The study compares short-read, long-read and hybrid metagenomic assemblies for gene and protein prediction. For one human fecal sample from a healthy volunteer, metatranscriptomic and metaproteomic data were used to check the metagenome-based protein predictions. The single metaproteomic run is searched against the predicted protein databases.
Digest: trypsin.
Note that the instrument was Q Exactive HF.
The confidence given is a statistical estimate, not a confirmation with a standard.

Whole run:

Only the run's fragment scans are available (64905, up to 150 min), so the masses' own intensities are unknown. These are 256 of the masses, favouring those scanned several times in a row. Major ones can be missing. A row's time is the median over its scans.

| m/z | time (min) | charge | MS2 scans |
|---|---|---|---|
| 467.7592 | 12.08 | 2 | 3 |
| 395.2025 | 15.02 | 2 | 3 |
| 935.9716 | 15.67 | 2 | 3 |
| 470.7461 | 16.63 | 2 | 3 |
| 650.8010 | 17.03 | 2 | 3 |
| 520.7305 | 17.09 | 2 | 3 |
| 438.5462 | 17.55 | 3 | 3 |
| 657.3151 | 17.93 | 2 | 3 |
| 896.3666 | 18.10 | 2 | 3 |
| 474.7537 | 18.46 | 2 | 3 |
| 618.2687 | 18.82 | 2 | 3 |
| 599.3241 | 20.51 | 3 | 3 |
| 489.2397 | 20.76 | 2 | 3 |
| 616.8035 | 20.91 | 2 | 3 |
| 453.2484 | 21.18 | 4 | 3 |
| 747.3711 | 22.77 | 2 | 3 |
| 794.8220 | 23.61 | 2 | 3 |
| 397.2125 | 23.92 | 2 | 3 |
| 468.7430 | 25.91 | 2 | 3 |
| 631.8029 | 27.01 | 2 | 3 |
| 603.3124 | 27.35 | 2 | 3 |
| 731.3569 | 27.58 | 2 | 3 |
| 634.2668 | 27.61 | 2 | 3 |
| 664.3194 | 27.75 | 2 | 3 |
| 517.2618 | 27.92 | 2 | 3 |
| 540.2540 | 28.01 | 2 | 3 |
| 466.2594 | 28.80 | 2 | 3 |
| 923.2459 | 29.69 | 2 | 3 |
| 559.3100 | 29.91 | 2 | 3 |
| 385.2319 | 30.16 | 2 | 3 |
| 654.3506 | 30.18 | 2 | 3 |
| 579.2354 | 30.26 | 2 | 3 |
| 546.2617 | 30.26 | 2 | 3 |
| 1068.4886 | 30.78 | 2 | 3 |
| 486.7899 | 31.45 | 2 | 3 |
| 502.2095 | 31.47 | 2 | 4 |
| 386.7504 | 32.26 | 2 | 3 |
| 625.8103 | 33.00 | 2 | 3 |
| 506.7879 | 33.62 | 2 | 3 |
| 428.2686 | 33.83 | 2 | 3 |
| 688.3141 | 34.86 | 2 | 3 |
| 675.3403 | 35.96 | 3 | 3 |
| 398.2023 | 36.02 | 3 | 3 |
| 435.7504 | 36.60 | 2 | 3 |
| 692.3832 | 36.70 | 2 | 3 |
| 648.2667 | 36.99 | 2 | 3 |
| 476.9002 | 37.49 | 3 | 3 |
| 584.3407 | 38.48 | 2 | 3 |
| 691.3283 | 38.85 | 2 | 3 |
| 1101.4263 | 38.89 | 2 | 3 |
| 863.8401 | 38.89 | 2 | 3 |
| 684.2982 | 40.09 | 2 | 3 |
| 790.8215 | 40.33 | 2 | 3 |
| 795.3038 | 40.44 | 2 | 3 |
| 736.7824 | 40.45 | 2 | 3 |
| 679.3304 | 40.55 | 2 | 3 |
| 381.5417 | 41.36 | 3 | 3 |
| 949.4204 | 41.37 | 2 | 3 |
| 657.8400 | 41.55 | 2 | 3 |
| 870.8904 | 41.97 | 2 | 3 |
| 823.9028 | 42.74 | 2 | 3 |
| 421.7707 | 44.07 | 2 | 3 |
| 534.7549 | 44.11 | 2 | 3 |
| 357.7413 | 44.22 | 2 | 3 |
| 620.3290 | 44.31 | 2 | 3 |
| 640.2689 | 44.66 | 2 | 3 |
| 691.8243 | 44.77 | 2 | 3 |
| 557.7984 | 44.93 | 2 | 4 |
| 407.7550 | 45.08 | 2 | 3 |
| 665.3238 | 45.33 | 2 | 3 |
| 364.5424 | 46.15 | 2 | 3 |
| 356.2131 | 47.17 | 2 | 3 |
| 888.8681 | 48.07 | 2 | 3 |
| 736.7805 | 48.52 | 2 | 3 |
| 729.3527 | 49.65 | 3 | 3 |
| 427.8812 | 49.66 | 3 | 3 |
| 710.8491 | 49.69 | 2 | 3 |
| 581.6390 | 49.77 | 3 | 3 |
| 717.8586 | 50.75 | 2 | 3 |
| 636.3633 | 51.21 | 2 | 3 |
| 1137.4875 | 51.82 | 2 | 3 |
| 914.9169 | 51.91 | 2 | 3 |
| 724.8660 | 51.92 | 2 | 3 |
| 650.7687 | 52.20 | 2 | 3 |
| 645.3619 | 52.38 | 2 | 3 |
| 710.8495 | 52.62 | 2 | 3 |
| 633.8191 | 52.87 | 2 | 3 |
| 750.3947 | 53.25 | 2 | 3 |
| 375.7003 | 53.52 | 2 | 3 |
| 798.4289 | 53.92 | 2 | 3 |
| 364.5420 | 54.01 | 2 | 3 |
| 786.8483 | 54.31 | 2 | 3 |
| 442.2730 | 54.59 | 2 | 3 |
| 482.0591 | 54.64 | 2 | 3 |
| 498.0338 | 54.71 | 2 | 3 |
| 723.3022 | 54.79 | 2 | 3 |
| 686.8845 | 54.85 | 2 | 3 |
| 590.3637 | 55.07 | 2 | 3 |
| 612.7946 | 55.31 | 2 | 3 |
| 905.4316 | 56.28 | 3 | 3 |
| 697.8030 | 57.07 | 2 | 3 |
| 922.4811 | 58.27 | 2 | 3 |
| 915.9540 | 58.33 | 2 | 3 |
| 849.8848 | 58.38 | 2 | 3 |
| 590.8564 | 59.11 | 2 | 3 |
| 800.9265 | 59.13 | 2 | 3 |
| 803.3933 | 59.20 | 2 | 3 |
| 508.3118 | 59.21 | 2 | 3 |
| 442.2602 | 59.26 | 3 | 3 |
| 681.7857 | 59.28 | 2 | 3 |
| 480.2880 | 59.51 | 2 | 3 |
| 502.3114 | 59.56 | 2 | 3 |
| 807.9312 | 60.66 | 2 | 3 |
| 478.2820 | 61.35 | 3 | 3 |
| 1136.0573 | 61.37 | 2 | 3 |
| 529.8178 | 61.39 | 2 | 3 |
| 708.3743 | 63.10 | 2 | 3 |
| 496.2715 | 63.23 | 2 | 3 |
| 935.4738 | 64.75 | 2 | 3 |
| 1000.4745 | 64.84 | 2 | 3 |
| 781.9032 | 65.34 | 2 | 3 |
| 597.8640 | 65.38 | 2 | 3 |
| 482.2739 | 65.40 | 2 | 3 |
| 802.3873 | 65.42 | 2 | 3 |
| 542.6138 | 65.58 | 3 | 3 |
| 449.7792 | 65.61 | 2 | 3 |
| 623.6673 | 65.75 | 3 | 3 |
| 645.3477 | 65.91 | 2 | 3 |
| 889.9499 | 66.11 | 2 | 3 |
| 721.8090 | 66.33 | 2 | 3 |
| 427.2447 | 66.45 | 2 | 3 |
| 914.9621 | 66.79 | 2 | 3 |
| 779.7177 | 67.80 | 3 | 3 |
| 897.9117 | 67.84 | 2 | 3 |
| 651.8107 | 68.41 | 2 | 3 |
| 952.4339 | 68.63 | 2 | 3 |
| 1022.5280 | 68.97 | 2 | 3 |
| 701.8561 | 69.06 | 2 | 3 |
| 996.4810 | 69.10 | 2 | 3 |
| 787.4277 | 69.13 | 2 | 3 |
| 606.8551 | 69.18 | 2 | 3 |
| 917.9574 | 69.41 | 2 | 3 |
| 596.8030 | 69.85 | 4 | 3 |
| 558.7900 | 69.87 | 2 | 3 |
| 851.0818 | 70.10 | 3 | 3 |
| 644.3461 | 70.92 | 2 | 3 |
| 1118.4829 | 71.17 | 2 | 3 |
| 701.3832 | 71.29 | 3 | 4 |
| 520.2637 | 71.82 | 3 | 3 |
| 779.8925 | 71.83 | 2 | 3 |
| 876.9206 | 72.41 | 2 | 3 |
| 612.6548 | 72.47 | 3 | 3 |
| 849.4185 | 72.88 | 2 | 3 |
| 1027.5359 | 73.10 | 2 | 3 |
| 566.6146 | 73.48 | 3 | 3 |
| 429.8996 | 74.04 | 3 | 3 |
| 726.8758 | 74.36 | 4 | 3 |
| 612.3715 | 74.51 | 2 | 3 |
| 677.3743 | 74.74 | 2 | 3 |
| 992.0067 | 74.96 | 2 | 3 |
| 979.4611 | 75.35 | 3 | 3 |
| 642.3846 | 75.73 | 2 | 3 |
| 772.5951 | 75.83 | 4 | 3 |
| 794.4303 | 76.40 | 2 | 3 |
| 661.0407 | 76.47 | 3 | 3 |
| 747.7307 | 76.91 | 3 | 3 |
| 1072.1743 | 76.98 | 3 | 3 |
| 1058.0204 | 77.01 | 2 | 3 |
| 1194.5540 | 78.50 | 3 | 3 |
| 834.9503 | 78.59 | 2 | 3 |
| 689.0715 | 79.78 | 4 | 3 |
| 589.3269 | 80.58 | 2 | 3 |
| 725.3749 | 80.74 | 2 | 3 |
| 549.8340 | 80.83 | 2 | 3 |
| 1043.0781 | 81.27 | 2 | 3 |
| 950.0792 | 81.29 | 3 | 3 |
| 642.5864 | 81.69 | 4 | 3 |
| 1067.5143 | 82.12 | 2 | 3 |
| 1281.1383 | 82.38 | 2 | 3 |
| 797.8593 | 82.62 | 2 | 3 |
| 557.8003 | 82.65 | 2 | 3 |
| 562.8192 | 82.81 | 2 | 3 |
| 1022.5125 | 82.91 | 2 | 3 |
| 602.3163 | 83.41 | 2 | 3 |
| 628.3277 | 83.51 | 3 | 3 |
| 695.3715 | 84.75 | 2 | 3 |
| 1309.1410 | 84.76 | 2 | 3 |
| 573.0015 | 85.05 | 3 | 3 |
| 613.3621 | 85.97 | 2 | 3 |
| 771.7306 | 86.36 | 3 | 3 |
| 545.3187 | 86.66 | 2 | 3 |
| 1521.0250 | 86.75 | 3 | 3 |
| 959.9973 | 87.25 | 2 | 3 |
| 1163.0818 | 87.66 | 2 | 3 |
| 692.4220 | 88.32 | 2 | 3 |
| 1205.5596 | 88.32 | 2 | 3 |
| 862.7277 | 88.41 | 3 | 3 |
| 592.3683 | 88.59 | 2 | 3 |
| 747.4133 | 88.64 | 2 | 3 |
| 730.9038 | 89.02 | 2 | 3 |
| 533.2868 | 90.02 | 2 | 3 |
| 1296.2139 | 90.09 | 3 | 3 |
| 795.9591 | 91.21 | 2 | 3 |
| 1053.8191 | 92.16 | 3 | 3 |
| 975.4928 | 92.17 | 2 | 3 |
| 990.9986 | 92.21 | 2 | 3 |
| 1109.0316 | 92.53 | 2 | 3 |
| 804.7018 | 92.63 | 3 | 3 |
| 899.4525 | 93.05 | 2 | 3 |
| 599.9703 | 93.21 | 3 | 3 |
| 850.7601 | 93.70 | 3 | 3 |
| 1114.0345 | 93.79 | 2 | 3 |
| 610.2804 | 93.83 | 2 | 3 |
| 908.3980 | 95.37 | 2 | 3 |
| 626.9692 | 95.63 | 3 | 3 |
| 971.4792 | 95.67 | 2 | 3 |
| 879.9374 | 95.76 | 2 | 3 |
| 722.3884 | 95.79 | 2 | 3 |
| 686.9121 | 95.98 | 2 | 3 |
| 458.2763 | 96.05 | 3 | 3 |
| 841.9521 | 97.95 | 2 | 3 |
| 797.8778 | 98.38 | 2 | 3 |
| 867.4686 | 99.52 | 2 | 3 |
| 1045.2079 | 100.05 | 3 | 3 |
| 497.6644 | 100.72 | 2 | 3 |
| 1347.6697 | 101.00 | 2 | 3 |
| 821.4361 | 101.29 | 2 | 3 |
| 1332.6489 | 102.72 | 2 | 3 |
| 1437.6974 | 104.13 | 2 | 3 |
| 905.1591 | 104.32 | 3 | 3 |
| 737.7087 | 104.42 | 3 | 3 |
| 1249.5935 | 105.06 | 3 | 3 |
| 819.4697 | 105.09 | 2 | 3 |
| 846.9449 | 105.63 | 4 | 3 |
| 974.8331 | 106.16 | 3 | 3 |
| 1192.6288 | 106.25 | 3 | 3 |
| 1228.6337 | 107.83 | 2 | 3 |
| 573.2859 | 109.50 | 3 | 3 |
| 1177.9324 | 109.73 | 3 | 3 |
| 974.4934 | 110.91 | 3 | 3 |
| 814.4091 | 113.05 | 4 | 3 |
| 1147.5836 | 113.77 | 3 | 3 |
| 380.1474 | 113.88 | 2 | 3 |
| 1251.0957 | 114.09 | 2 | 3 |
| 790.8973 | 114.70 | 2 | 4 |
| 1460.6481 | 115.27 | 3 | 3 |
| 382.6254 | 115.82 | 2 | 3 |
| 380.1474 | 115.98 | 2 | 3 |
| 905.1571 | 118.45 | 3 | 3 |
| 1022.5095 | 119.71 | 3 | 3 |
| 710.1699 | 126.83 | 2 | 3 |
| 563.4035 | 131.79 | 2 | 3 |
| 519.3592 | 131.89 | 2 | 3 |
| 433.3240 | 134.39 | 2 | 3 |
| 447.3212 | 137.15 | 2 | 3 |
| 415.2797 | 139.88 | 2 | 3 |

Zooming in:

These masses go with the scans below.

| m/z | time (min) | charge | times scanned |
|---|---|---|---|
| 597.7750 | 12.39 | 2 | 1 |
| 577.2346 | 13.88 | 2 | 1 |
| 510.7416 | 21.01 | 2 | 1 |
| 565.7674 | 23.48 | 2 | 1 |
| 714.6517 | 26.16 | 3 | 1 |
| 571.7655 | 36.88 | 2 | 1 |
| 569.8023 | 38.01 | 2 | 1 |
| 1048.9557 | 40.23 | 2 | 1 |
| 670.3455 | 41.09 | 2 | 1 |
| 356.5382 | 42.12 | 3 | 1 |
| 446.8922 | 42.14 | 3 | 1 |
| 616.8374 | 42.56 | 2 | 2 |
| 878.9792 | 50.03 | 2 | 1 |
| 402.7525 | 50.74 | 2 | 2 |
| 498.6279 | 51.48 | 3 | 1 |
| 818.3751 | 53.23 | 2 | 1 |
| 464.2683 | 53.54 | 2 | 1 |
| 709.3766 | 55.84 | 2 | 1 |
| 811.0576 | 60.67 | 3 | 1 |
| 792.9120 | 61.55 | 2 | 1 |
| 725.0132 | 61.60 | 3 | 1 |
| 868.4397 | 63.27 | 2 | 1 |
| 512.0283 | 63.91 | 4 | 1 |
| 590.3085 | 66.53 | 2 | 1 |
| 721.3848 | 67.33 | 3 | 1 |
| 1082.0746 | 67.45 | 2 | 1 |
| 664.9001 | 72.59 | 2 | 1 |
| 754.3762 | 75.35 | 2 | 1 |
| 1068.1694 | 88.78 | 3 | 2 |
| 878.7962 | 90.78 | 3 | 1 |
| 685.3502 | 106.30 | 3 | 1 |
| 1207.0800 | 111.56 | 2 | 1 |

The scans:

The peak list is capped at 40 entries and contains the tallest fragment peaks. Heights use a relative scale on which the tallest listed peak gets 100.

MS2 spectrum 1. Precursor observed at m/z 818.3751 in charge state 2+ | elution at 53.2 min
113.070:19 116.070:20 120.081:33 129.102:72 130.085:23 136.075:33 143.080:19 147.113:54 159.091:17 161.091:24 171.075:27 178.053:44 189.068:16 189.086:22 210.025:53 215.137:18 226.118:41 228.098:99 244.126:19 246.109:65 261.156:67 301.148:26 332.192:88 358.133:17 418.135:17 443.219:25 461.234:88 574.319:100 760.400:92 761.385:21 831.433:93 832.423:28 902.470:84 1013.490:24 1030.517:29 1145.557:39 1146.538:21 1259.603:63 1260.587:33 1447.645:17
Potential peptides:
- STGMNDQAAWLEANK, probability 99%
Fragment matches: [(147.113, "y1"), (261.156, "y2"), (332.192, "y3"), (461.234, "y4"), (574.319, "y5"), (760.400, "y6"), (831.433, "y7"), (902.470, "y8"), (1030.517, "y9"), (1145.557, "y10"), (1259.603, "y11"), (1447.645, "y13"), (189.086, "b2"), (246.109, "b3"), (129.102, "y1-H2O"), (130.085, "y1-NH3"), (244.126, "y2-NH3"), (443.219, "y4-H2O"), (1013.490, "y9-NH3"), (171.075, "b2-H2O"), (228.098, "b3-H2O"), (161.091, "a2"), (143.080, "internal AA"), (189.068, "internal GM"), (358.133, "internal NDQ"), (159.091, "W immonium")]

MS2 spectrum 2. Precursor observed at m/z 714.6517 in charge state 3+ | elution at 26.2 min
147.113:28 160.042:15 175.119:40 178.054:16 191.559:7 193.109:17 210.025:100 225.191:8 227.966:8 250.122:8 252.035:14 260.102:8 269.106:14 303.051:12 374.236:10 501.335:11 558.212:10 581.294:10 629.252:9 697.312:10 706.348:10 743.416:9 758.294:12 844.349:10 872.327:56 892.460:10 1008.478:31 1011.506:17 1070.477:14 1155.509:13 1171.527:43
Potential peptides:
- HMGMTAENVC[Carbamidomethyl]TNETYQKK, probability 90%
Fragment matches: [(147.113, "y1"), (1011.506, "y8"), (1171.527, "y9"), (269.106, "b2"), (558.212, "b5"), (629.252, "b6"), (758.294, "b7"), (872.327, "b8"), (892.460, "y7-H2O")]

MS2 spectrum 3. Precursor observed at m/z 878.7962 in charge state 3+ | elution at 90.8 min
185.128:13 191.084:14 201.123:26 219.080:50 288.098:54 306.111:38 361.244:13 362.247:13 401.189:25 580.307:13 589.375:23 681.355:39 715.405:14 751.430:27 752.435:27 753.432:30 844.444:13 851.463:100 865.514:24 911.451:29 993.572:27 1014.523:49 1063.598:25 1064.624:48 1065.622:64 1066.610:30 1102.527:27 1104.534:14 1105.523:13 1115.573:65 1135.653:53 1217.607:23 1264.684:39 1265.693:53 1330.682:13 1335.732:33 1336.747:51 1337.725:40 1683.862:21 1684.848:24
Potential peptides:
- YLQEIGREDLITVEEEVELAQR with an M+2 precursor, probability 85%
- another sequence or form, probability 15%
Fragment matches: [(715.405, "y6"), (844.444, "y7"), (1102.527, "y9"), (1104.534, "b9"), (1217.607, "b10"), (1330.682, "b11")]

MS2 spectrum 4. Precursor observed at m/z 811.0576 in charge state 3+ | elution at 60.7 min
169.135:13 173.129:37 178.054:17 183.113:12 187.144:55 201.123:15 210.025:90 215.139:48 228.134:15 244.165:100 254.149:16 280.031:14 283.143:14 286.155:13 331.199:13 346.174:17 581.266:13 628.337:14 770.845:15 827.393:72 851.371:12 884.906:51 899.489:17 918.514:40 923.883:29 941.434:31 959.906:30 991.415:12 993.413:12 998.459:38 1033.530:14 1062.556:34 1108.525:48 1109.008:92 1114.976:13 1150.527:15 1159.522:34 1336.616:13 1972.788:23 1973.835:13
Potential peptides:
- LTGYNIDIRPESGYYGEEEPK with an M+1 precursor, probability 90%
Fragment matches: [(244.165, "y2"), (851.371, "y7"), (770.845, "y13++"), (827.393, "y14++"), (884.906, "y15++"), (941.434, "y16++"), (998.459, "y17++"), (1108.525, "y19++"), (215.139, "b2"), (1150.527, "y20-NH3++"), (254.149, "b3-H2O"), (187.144, "a2"), (228.134, "internal NI")]

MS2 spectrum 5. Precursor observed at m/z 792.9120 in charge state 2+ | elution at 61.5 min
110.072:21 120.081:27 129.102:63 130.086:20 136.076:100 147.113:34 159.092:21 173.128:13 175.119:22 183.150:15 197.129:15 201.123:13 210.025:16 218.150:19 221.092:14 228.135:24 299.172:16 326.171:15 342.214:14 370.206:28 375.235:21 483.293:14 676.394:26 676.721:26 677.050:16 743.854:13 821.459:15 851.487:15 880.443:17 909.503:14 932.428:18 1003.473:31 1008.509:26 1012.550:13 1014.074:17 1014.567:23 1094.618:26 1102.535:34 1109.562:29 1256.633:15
Potential peptides:
- AGVAAIVAANAEEAAEK, probability 99%
Fragment matches: [(147.113, "y1"), (932.428, "y9"), (1003.473, "y10"), (1102.535, "y11"), (228.135, "b3"), (299.172, "b4"), (370.206, "b5"), (483.293, "b6"), (909.503, "b11"), (129.102, "y1-H2O"), (130.086, "y1-NH3"), (821.459, "b10-NH3"), (342.214, "a5")]

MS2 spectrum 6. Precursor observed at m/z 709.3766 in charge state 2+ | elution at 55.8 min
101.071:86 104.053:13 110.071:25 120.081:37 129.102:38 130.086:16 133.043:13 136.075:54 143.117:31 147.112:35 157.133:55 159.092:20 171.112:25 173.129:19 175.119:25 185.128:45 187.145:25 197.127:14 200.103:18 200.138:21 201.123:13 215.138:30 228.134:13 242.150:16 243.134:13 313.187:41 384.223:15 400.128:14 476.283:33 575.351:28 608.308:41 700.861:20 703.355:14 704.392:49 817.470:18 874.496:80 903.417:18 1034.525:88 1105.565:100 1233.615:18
Potential peptides:
- ALQAC[Carbamidomethyl]GLEVTSIR, probability 99%
Fragment matches: [(175.119, "y1"), (476.283, "y4"), (575.351, "y5"), (704.392, "y6"), (817.470, "y7"), (874.496, "y8"), (1034.525, "y9"), (1105.565, "y10"), (1233.615, "y11"), (185.128, "b2"), (313.187, "b3"), (384.223, "b4"), (608.308, "y11-H2O++"), (157.133, "a2"), (700.861, "p-NH3++"), (143.117, "internal GL-CO"), (171.112, "internal GL"), (173.129, "internal VT-CO"), (200.103, "internal QA"), (201.123, "internal VT"), (215.138, "internal LE-CO"), (242.150, "internal LQ"), (243.134, "internal LE"), (101.071, "Q immonium"), (133.043, "C(cam) immonium")]

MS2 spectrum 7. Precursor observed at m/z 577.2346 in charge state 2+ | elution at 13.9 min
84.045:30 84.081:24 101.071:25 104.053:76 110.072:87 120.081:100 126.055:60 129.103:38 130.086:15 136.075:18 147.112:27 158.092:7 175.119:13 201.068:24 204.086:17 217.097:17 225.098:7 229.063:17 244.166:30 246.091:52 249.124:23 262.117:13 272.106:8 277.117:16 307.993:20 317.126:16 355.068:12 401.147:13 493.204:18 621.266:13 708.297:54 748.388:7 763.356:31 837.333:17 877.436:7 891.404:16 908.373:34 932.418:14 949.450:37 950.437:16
Potential peptides:
- MNAESGAC[Carbamidomethyl]ADK, probability 99%
Fragment matches: [(147.112, "y1"), (493.204, "y4"), (621.266, "y6"), (708.297, "y7"), (837.333, "y8"), (908.373, "y9"), (246.091, "b2"), (317.126, "b3"), (129.103, "y1-H2O"), (130.086, "y1-NH3"), (229.063, "b2-NH3"), (84.045, "E-H2O immonium"), (84.081, "K-NH3 immonium"), (104.053, "M immonium")]

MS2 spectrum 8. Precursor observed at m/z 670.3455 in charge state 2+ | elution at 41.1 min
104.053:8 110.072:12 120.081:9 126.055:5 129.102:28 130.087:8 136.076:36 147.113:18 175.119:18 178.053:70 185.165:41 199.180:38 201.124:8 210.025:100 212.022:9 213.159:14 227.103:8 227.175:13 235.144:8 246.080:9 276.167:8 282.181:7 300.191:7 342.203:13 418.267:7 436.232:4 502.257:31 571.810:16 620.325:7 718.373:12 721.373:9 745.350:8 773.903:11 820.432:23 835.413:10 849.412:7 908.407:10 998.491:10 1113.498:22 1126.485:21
Potential peptides:
- ILDYNTSDTAVK, probability 90%
Fragment matches: [(147.113, "y1"), (418.267, "y4"), (620.325, "y6"), (721.373, "y7"), (835.413, "y8"), (998.491, "y9"), (1113.498, "y10"), (227.175, "b2"), (342.203, "b3"), (129.102, "y1-H2O"), (130.087, "y1-NH3"), (300.191, "y3-NH3"), (199.180, "a2"), (136.076, "Y immonium")]

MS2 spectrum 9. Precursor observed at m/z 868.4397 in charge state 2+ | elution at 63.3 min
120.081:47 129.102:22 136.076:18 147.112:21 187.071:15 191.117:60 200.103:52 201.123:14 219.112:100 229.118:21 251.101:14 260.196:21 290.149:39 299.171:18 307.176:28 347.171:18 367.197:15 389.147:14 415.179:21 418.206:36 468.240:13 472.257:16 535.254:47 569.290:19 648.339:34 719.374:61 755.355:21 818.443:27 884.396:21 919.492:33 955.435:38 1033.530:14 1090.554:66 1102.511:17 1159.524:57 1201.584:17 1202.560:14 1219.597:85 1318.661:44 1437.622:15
Potential peptides:
- AFAQVEGNTVALC[Carbamidomethyl]DIK, probability 99%
Fragment matches: [(147.112, "y1"), (260.196, "y2"), (535.254, "y4"), (648.339, "y5"), (719.374, "y6"), (818.443, "y7"), (919.492, "y8"), (1033.530, "y9"), (1090.554, "y10"), (1219.597, "y11"), (1318.661, "y12"), (219.112, "b2"), (290.149, "b3"), (418.206, "b4"), (129.102, "y1-H2O"), (1201.584, "y11-H2O"), (1202.560, "y11-NH3"), (191.117, "a2"), (200.103, "internal AQ"), (201.123, "internal TV"), (229.118, "internal VE"), (299.171, "internal AQV"), (347.171, "internal FAQ"), (389.147, "internal LC[Carbamidomethyl]D"), (120.081, "F immonium")]
Another precursor seems to contribute: ADIDYGFAEADTTYGK (2+, m/z 868.88): b2 187.071, y3 367.197, b4 415.179, y5 569.290, y7 755.355, y8 884.396, y9 955.435, y11 1159.524, y13 1437.622

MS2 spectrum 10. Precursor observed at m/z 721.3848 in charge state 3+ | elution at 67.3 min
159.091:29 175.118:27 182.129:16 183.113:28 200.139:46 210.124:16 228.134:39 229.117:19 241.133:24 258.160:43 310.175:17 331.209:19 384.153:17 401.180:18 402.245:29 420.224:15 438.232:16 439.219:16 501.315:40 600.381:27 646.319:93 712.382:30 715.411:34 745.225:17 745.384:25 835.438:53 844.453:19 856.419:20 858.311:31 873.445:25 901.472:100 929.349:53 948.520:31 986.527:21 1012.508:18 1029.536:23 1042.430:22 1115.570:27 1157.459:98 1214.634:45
Potential peptides:
- KLMGEYLINAQGEDVVAGVR, probability 90%
Fragment matches: [(175.118, "y1"), (331.209, "y3"), (402.245, "y4"), (501.315, "y5"), (600.381, "y6"), (715.411, "y7"), (844.453, "y8"), (901.472, "y9"), (1029.536, "y10"), (835.438, "b7"), (948.520, "b8"), (1012.508, "y10-NH3"), (712.382, "y14-NH3++"), (200.139, "internal IN-CO"), (228.134, "internal IN")]

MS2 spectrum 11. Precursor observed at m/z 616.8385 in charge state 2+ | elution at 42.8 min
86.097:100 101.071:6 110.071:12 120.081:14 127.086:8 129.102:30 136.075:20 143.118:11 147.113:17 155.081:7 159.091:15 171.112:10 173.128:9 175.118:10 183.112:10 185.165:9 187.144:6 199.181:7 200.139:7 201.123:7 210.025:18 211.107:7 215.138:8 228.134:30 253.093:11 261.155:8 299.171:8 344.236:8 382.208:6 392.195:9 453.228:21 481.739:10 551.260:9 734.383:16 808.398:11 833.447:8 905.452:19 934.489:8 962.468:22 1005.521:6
Potential peptides:
- LNATVTAAVMNK, probability 99%
Fragment matches: [(147.113, "y1"), (261.155, "y2"), (392.195, "y3"), (734.383, "y7"), (833.447, "y8"), (934.489, "y9"), (228.134, "b2"), (299.171, "b3"), (129.102, "y1-H2O"), (211.107, "b2-NH3"), (382.208, "b4-H2O"), (200.139, "a2"), (143.118, "internal AV-CO"), (171.112, "internal AV"), (173.128, "internal TV-CO"), (183.112, "internal TV-H2O"), (201.123, "internal TV"), (86.097, "L/I immonium")]

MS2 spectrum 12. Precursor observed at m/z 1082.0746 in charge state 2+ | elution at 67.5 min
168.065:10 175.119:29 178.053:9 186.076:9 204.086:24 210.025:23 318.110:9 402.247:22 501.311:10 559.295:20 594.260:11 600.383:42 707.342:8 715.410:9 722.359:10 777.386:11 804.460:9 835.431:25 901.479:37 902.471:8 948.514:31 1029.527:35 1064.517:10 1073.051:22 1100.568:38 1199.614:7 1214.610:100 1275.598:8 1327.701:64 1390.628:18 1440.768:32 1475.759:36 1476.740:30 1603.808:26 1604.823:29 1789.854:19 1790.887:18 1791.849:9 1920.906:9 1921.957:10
Potential peptides:
- KLMGEYLINAQGEDVVAGVR with an M+1 precursor, probability 99%
Fragment matches: [(175.119, "y1"), (402.247, "y4"), (501.311, "y5"), (600.383, "y6"), (715.410, "y7"), (901.479, "y9"), (1029.527, "y10"), (1100.568, "y11"), (1214.610, "y12"), (1327.701, "y13"), (1440.768, "y14"), (559.295, "b5"), (722.359, "b6"), (835.431, "b7"), (948.514, "b8"), (1073.051, "p-NH3++"), (318.110, "internal MGE")]

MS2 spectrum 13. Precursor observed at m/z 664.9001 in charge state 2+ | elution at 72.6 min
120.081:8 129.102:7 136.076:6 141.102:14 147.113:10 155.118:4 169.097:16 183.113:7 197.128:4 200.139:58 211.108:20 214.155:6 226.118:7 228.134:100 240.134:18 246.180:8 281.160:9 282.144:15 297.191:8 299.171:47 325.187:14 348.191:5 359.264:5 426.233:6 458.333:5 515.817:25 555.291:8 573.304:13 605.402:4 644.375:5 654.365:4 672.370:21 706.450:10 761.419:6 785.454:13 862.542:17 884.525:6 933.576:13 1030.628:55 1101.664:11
Potential peptides:
- NLAPAGVTFVIVK, probability 99%
Fragment matches: [(147.113, "y1"), (246.180, "y2"), (359.264, "y3"), (458.333, "y4"), (605.402, "y5"), (706.450, "y6"), (862.542, "y8"), (933.576, "y9"), (1030.628, "y10"), (515.817, "y10++"), (1101.664, "y11"), (228.134, "b2"), (299.171, "b3"), (129.102, "y1-H2O"), (211.108, "b2-NH3"), (281.160, "b3-H2O"), (282.144, "b3-NH3"), (200.139, "a2"), (141.102, "internal AP-CO"), (169.097, "internal AP"), (226.118, "internal PAG"), (240.134, "internal APA"), (325.187, "internal PAGV"), (348.191, "internal VTF"), (426.233, "internal PAGVT"), (573.304, "internal PAGVTF"), (120.081, "F immonium")]

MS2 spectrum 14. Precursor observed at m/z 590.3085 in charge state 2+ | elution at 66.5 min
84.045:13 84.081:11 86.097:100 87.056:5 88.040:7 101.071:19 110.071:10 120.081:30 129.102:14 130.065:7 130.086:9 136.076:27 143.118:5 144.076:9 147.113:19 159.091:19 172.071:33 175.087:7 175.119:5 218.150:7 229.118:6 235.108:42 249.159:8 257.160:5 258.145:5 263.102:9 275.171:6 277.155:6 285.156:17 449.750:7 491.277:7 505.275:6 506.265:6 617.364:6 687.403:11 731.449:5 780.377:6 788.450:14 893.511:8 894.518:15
Potential peptides:
- DFQTGLDALAK with an M+1 precursor, probability 98%
Fragment matches: [(147.113, "y1"), (218.150, "y2"), (687.403, "y7"), (788.450, "y8"), (263.102, "b2"), (129.102, "y1-H2O"), (130.086, "y1-NH3"), (449.750, "y9-H2O++"), (88.040, "a1"), (235.108, "a2"), (229.118, "internal LD"), (84.045, "Q-NH3 immonium"), (84.081, "K-NH3 immonium"), (86.097, "L/I immonium"), (101.071, "Q immonium"), (120.081, "F immonium")]

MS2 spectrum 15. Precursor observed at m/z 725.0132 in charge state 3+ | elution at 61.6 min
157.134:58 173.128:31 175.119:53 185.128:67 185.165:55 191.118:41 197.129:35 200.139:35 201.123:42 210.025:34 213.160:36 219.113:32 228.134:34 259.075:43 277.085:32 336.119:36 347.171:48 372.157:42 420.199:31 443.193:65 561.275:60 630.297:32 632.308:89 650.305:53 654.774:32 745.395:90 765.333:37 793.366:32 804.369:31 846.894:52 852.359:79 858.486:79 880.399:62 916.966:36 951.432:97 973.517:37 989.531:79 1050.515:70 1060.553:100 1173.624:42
Potential peptides:
- FAQVTEENGFVASYTHMGGK, probability 90%
Fragment matches: [(630.297, "y6"), (793.366, "y7"), (880.399, "y8"), (951.432, "y9"), (219.113, "b2"), (347.171, "b3"), (191.118, "a2")]
Another precursor seems to contribute: EM[Oxidation]IAMLLAGGQGSR (2+, m/z 725.36): y1 175.119, b2 277.085, y6 561.275, y7 632.308, y8 745.395, y9 858.486, y11 1060.553

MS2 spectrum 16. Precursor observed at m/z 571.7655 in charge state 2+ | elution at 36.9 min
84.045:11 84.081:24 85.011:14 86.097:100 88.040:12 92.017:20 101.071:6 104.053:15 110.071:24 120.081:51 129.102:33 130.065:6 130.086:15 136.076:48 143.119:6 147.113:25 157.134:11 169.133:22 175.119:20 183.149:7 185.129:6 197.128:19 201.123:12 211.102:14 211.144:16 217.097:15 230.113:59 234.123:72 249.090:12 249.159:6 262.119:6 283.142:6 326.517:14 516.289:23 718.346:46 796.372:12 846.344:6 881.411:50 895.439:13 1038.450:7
Potential peptides:
- NFYSDNINR, probability 99%
Fragment matches: [(175.119, "y1"), (516.289, "y4"), (718.346, "y6"), (881.411, "y7"), (262.119, "b2"), (234.123, "a2"), (86.097, "L/I immonium"), (88.040, "D immonium"), (120.081, "F immonium"), (136.076, "Y immonium")]

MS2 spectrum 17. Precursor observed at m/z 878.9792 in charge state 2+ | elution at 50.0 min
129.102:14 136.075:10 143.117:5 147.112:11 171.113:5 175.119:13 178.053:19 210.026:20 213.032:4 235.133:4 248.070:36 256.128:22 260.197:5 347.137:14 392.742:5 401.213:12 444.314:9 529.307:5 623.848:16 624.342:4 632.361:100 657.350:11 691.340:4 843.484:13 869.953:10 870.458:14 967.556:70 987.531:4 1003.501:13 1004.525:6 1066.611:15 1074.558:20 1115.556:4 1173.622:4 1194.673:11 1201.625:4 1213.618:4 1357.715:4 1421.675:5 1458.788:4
Potential peptides:
- IGGATYQVPIDVRPDR, probability 90%
Fragment matches: [(175.119, "y1"), (1066.611, "y9"), (1194.673, "y10"), (1357.715, "y11"), (1458.788, "y12"), (171.113, "b2"), (691.340, "b7"), (1115.556, "b11"), (143.117, "a2"), (869.953, "p-H2O++"), (870.458, "p-NH3++"), (136.075, "Y immonium")]

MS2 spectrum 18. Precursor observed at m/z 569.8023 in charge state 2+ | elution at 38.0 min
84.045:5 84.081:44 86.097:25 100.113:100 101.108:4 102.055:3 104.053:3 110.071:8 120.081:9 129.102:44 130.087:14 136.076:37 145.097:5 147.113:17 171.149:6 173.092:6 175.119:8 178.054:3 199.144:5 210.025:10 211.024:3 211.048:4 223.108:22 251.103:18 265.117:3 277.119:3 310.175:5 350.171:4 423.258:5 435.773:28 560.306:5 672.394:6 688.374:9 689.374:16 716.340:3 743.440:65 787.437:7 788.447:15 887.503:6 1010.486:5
Potential peptides:
- KNNMLDLYK, probability 99%
Fragment matches: [(147.113, "y1"), (310.175, "y2"), (423.258, "y3"), (1010.486, "y8"), (716.340, "b6"), (129.102, "y1-H2O"), (130.087, "y1-NH3"), (101.108, "a1"), (84.081, "K-NH3 immonium"), (86.097, "L/I immonium"), (104.053, "M immonium"), (136.076, "Y immonium")]

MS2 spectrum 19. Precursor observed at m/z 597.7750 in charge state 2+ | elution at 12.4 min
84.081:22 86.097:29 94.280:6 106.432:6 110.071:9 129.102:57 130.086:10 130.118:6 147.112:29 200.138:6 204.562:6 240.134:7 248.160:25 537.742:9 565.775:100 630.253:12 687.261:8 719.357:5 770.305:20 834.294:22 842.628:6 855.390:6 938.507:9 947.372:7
Potential peptides:
- NREDDGM[Oxidation]ITK, probability 95%
Fragment matches: [(147.112, "y1"), (248.160, "y2"), (630.253, "b5"), (687.261, "b6"), (834.294, "b7"), (947.372, "b8"), (129.102, "y1-H2O"), (130.086, "y1-NH3"), (770.305, "b7-CH4SO"), (565.775, "p-CH4SO++"), (84.081, "K-NH3 immonium"), (86.097, "L/I immonium")]

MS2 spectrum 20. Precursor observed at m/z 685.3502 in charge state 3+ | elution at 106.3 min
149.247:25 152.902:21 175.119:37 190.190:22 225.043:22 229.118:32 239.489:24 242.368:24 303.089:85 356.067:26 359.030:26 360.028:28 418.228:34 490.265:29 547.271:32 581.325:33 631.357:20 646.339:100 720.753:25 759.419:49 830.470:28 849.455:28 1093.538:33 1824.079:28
Potential peptides:
- EPLPALVEEDMAIVEEAAK, probability 90%
Fragment matches: [(418.228, "y4"), (547.271, "y5"), (646.339, "y6"), (759.419, "y7"), (1093.538, "b10"), (490.265, "b5-H2O"), (229.118, "internal VE")]

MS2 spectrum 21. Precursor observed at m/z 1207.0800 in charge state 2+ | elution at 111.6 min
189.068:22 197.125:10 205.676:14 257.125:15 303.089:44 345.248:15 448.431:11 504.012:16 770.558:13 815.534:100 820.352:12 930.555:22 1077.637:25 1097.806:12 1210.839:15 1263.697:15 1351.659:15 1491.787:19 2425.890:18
Potential peptides:
- GMAQGMDTEDLWFDPLFLVVK with an M+1 precursor, probability 65%
- GMAQ[Deamidated]GMDTEDLWFDPLFLVVK, probability 25%
A deamidated peptide is hard to tell from a heavier isotope of the unmodified one.
Fragment matches, assuming the first: [(345.248, "y3"), (815.534, "y7"), (930.555, "y8"), (1077.637, "y9"), (1263.697, "y10"), (1491.787, "y12"), (189.068, "b2"), (257.125, "internal AQG")]

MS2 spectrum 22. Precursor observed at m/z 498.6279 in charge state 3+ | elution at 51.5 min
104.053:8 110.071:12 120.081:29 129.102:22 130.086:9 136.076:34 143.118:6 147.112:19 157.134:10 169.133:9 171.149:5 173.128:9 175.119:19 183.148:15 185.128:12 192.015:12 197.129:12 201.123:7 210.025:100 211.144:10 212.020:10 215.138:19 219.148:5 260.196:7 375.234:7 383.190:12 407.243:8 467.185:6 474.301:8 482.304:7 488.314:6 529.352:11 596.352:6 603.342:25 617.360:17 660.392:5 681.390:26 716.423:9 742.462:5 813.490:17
Potential peptides:
- KVAPLGDPIEVTVR, probability 45%
- KVAPLGDPVEITVR, probability 40%
- another sequence or form, probability 15%
Another sequence also explains some of the peaks.
Fragment matches, assuming the first: [(175.119, "y1"), (375.234, "y3"), (474.301, "y4"), (603.342, "y5"), (716.423, "y6"), (813.490, "y7"), (407.243, "y7++"), (681.390, "b7"), (660.392, "b13++"), (211.144, "b2-NH3"), (383.190, "internal PLGD")]

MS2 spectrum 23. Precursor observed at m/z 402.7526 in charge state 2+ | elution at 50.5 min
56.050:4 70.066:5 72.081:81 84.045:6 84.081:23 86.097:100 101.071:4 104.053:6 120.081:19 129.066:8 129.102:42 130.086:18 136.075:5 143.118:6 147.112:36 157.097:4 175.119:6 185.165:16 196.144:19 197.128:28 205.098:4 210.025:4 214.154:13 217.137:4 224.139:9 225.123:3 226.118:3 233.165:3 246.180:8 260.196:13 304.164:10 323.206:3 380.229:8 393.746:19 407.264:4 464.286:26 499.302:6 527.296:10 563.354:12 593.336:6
Potential peptides:
- QIVGFLK, probability 99%
Fragment matches: [(147.112, "y1"), (260.196, "y2"), (407.264, "y3"), (464.286, "y4"), (563.354, "y5"), (129.102, "y1-H2O"), (130.086, "y1-NH3"), (224.139, "b2-H2O"), (225.123, "b2-NH3"), (323.206, "b3-H2O"), (380.229, "b4-H2O"), (527.296, "b5-H2O"), (101.071, "a1"), (214.154, "a2"), (393.746, "p-H2O++"), (157.097, "internal VG"), (205.098, "internal GF"), (304.164, "internal VGF"), (72.081, "V immonium"), (84.045, "Q-NH3 immonium"), (84.081, "K-NH3 immonium"), (86.097, "L/I immonium"), (120.081, "F immonium")]

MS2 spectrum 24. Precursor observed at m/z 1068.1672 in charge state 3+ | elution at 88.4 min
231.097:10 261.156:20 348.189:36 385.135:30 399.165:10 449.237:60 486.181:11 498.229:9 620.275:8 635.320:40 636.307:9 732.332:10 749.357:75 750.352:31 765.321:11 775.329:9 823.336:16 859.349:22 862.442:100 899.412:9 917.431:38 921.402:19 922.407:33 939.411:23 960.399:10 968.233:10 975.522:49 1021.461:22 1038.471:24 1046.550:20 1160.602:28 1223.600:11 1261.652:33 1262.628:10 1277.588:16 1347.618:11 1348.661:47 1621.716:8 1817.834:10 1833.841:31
Potential peptides:
- FAADNTYGVVTETPDGN[Deamidated]TSTNAILNWTSNK, probability 90%
Fragment matches: [(261.156, "y2"), (348.189, "y3"), (449.237, "y4"), (635.320, "y5"), (749.357, "y6"), (862.442, "y7"), (975.522, "y8"), (1046.550, "y9"), (1160.602, "y10"), (1261.652, "y11"), (1348.661, "y12"), (1833.841, "y17"), (917.431, "y17++"), (620.275, "b6"), (939.411, "b9"), (1038.471, "b10"), (732.332, "y6-NH3"), (765.321, "b7-H2O"), (823.336, "b8-NH3"), (921.402, "b9-H2O"), (922.407, "b9-NH3"), (1021.461, "b10-NH3"), (1621.716, "b16-NH3"), (231.097, "internal TE"), (385.135, "internal PDGN[Deamidated]"), (486.181, "internal PDGN[Deamidated]T")]

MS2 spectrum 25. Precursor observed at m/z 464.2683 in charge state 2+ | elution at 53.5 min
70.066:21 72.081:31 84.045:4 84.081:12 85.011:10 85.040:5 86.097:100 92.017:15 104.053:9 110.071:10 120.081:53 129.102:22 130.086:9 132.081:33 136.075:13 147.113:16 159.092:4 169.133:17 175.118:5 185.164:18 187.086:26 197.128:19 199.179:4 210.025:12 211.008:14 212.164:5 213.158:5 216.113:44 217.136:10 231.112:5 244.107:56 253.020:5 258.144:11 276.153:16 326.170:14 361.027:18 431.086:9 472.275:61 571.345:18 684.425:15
Potential peptides:
- GWIVPVEK, probability 99%
Fragment matches: [(147.113, "y1"), (276.153, "y2"), (472.275, "y4"), (571.345, "y5"), (684.425, "y6"), (244.107, "b2"), (129.102, "y1-H2O"), (130.086, "y1-NH3"), (258.144, "y2-H2O"), (216.113, "a2"), (169.133, "internal VP-CO"), (185.164, "internal IV-CO"), (197.128, "internal VP"), (213.158, "internal IV"), (326.170, "internal PVE"), (70.066, "P immonium"), (72.081, "V immonium"), (84.045, "E-H2O immonium"), (84.081, "K-NH3 immonium"), (86.097, "L/I immonium"), (159.092, "W immonium")]

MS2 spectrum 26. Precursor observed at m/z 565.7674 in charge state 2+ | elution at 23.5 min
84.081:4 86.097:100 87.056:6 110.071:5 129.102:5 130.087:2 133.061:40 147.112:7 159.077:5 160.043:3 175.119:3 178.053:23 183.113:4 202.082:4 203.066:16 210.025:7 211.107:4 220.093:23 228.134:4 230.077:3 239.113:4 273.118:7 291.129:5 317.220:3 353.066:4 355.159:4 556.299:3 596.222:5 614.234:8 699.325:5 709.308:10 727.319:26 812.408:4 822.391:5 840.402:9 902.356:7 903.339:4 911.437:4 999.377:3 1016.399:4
Potential peptides:
- HTC[Carbamidomethyl]GGTLIASN, probability 99%
Fragment matches: [(133.061, "y1"), (220.093, "y2"), (291.129, "y3"), (239.113, "b2"), (614.234, "b6"), (727.319, "b7"), (840.402, "b8"), (911.437, "b9"), (202.082, "y2-H2O"), (203.066, "y2-NH3"), (273.118, "y3-H2O"), (596.222, "b6-H2O"), (709.308, "b7-H2O"), (355.159, "b7-H2O++"), (822.391, "b8-H2O"), (699.325, "a7"), (812.408, "a8"), (159.077, "internal GT"), (86.097, "L/I immonium"), (87.056, "N immonium"), (110.071, "H immonium")]

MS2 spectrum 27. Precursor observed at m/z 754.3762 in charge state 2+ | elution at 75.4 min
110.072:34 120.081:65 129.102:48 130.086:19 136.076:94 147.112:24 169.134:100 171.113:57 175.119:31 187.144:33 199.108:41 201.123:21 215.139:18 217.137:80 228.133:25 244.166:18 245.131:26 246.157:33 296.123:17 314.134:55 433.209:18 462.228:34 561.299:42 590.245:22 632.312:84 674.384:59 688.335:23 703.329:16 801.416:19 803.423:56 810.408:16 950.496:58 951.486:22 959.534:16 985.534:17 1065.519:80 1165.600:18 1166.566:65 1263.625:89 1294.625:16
Potential peptides:
- LMPTDFELVSEAR, probability 99%
Fragment matches: [(175.119, "y1"), (246.157, "y2"), (462.228, "y4"), (561.299, "y5"), (674.384, "y6"), (803.423, "y7"), (950.496, "y8"), (1065.519, "y9"), (1166.566, "y10"), (1263.625, "y11"), (632.312, "y11++"), (245.131, "b2"), (217.137, "a2"), (171.113, "internal PT-CO"), (199.108, "internal PT"), (296.123, "internal PTD-H2O"), (314.134, "internal PTD"), (590.245, "internal PTDFE"), (703.329, "internal PTDFEL"), (120.081, "F immonium")]

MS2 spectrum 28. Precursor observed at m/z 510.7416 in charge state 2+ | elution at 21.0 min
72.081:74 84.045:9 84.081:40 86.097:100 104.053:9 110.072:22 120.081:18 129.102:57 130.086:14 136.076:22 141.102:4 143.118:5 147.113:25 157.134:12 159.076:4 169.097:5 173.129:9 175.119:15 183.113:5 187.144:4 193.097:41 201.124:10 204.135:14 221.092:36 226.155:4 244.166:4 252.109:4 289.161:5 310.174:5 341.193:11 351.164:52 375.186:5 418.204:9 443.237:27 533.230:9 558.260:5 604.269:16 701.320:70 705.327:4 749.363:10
Potential peptides:
- GYVPADENR, probability 99%
Fragment matches: [(175.119, "y1"), (289.161, "y2"), (418.204, "y3"), (533.230, "y4"), (604.269, "y5"), (701.320, "y6"), (351.164, "y6++"), (221.092, "b2"), (193.097, "a2"), (141.102, "internal PA-CO"), (169.097, "internal PA"), (72.081, "V immonium"), (84.045, "E-H2O immonium"), (136.076, "Y immonium")]

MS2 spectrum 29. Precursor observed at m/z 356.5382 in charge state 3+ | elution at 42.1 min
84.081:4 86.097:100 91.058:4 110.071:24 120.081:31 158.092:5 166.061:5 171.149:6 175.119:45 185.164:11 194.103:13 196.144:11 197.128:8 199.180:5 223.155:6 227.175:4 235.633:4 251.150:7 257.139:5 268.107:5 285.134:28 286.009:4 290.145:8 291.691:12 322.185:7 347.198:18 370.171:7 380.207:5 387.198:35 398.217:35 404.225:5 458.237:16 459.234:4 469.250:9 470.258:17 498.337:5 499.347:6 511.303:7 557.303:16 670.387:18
Potential peptides:
- LFHIVAPDR, probability 99%
Fragment matches: [(175.119, "y1"), (290.145, "y2"), (387.198, "y3"), (194.103, "y3++"), (458.237, "y4"), (557.303, "y5"), (670.387, "y6"), (404.225, "y7++"), (398.217, "b3"), (511.303, "b4"), (158.092, "y1-NH3"), (370.171, "y3-NH3"), (469.250, "y8-NH3++"), (380.207, "b3-H2O"), (223.155, "internal HI-CO"), (251.150, "internal HI"), (257.139, "internal FH-CO"), (285.134, "internal FH"), (86.097, "L/I immonium"), (110.071, "H immonium"), (120.081, "F immonium")]

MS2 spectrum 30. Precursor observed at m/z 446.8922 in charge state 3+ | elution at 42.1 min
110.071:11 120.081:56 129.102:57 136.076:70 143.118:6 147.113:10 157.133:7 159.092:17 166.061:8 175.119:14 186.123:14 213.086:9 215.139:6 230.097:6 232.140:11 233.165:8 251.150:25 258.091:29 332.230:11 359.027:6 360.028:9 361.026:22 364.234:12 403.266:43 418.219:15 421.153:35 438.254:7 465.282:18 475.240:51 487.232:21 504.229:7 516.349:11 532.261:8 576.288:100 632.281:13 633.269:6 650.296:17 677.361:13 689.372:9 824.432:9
Potential peptides:
- KTPC[Carbamidomethyl]YITGWGR, probability 99%
Fragment matches: [(175.119, "y1"), (232.140, "y2"), (418.219, "y3"), (475.240, "y4"), (576.288, "y5"), (689.372, "y6"), (487.232, "b4"), (650.296, "b5"), (632.281, "b5-H2O"), (633.269, "b5-NH3"), (215.139, "internal IT"), (230.097, "internal PC[Carbamidomethyl]-CO"), (258.091, "internal PC[Carbamidomethyl]"), (421.153, "internal PC[Carbamidomethyl]Y"), (136.076, "Y immonium"), (159.092, "W immonium")]

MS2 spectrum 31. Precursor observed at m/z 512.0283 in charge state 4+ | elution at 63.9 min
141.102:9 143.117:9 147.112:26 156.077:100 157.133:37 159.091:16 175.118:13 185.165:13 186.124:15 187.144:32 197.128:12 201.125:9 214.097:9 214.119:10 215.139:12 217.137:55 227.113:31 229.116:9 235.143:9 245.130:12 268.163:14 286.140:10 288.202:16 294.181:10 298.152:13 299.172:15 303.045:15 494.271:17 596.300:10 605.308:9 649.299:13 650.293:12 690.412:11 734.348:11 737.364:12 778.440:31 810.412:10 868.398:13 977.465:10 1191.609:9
Potential peptides:
- AINVLETITLDKESSHFK, probability 90%
Fragment matches: [(147.112, "y1"), (294.181, "y2"), (605.308, "y5"), (734.348, "y6"), (977.465, "y8"), (1191.609, "y10"), (596.300, "y10++"), (494.271, "y17++++"), (299.172, "b3"), (157.133, "a2")]

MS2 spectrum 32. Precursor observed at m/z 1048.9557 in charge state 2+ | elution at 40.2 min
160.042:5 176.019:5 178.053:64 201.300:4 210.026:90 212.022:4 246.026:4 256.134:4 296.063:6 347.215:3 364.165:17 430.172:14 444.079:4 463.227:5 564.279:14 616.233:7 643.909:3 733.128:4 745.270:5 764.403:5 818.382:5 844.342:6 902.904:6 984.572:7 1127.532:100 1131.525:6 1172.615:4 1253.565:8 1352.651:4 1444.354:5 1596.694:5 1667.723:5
Potential peptides: no reliable match

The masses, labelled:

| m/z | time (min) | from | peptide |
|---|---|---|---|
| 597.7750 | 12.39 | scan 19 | NREDDGM[Oxidation]ITK |
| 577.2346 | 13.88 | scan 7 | MNAESGAC[Carbamidomethyl]ADK |
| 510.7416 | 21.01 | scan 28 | GYVPADENR |
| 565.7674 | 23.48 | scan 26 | HTC[Carbamidomethyl]GGTLIASN |
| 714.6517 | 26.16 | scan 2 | HMGMTAENVC[Carbamidomethyl]TNETYQKK |
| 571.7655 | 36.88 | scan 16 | NFYSDNINR |
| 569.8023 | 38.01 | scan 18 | KNNMLDLYK |
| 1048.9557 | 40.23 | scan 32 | unassigned |
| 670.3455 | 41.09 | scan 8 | ILDYNTSDTAVK |
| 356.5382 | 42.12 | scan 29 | LFHIVAPDR |
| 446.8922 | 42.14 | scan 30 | KTPC[Carbamidomethyl]YITGWGR |
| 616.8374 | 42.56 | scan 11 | LNATVTAAVMNK |
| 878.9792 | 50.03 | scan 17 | IGGATYQVPIDVRPDR |
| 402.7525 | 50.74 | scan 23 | QIVGFLK |
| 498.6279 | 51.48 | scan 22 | KVAPLGDPIEVTVR (only a guess) |
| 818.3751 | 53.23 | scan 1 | STGMNDQAAWLEANK |
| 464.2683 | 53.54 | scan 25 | GWIVPVEK |
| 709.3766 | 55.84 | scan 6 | ALQAC[Carbamidomethyl]GLEVTSIR |
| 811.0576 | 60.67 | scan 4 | LTGYNIDIRPESGYYGEEEPK with an M+1 precursor |
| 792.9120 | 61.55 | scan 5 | AGVAAIVAANAEEAAEK |
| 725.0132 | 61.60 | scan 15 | FAQVTEENGFVASYTHMGGK |
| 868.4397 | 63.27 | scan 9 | AFAQVEGNTVALC[Carbamidomethyl]DIK |
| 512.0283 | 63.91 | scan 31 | AINVLETITLDKESSHFK |
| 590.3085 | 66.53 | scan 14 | DFQTGLDALAK with an M+1 precursor |
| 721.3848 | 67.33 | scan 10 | KLMGEYLINAQGEDVVAGVR |
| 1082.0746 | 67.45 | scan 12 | KLMGEYLINAQGEDVVAGVR with an M+1 precursor |
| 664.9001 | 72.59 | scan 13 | NLAPAGVTFVIVK |
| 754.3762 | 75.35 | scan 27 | LMPTDFELVSEAR |
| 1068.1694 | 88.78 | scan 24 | FAADNTYGVVTETPDGN[Deamidated]TSTNAILNWTSNK |
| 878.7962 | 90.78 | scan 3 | YLQEIGREDLITVEEEVELAQR with an M+2 precursor |
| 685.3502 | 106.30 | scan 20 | EPLPALVEEDMAIVEEAAK |
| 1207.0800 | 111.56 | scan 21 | GMAQGMDTEDLWFDPLFLVVK with an M+1 precursor (uncertain) |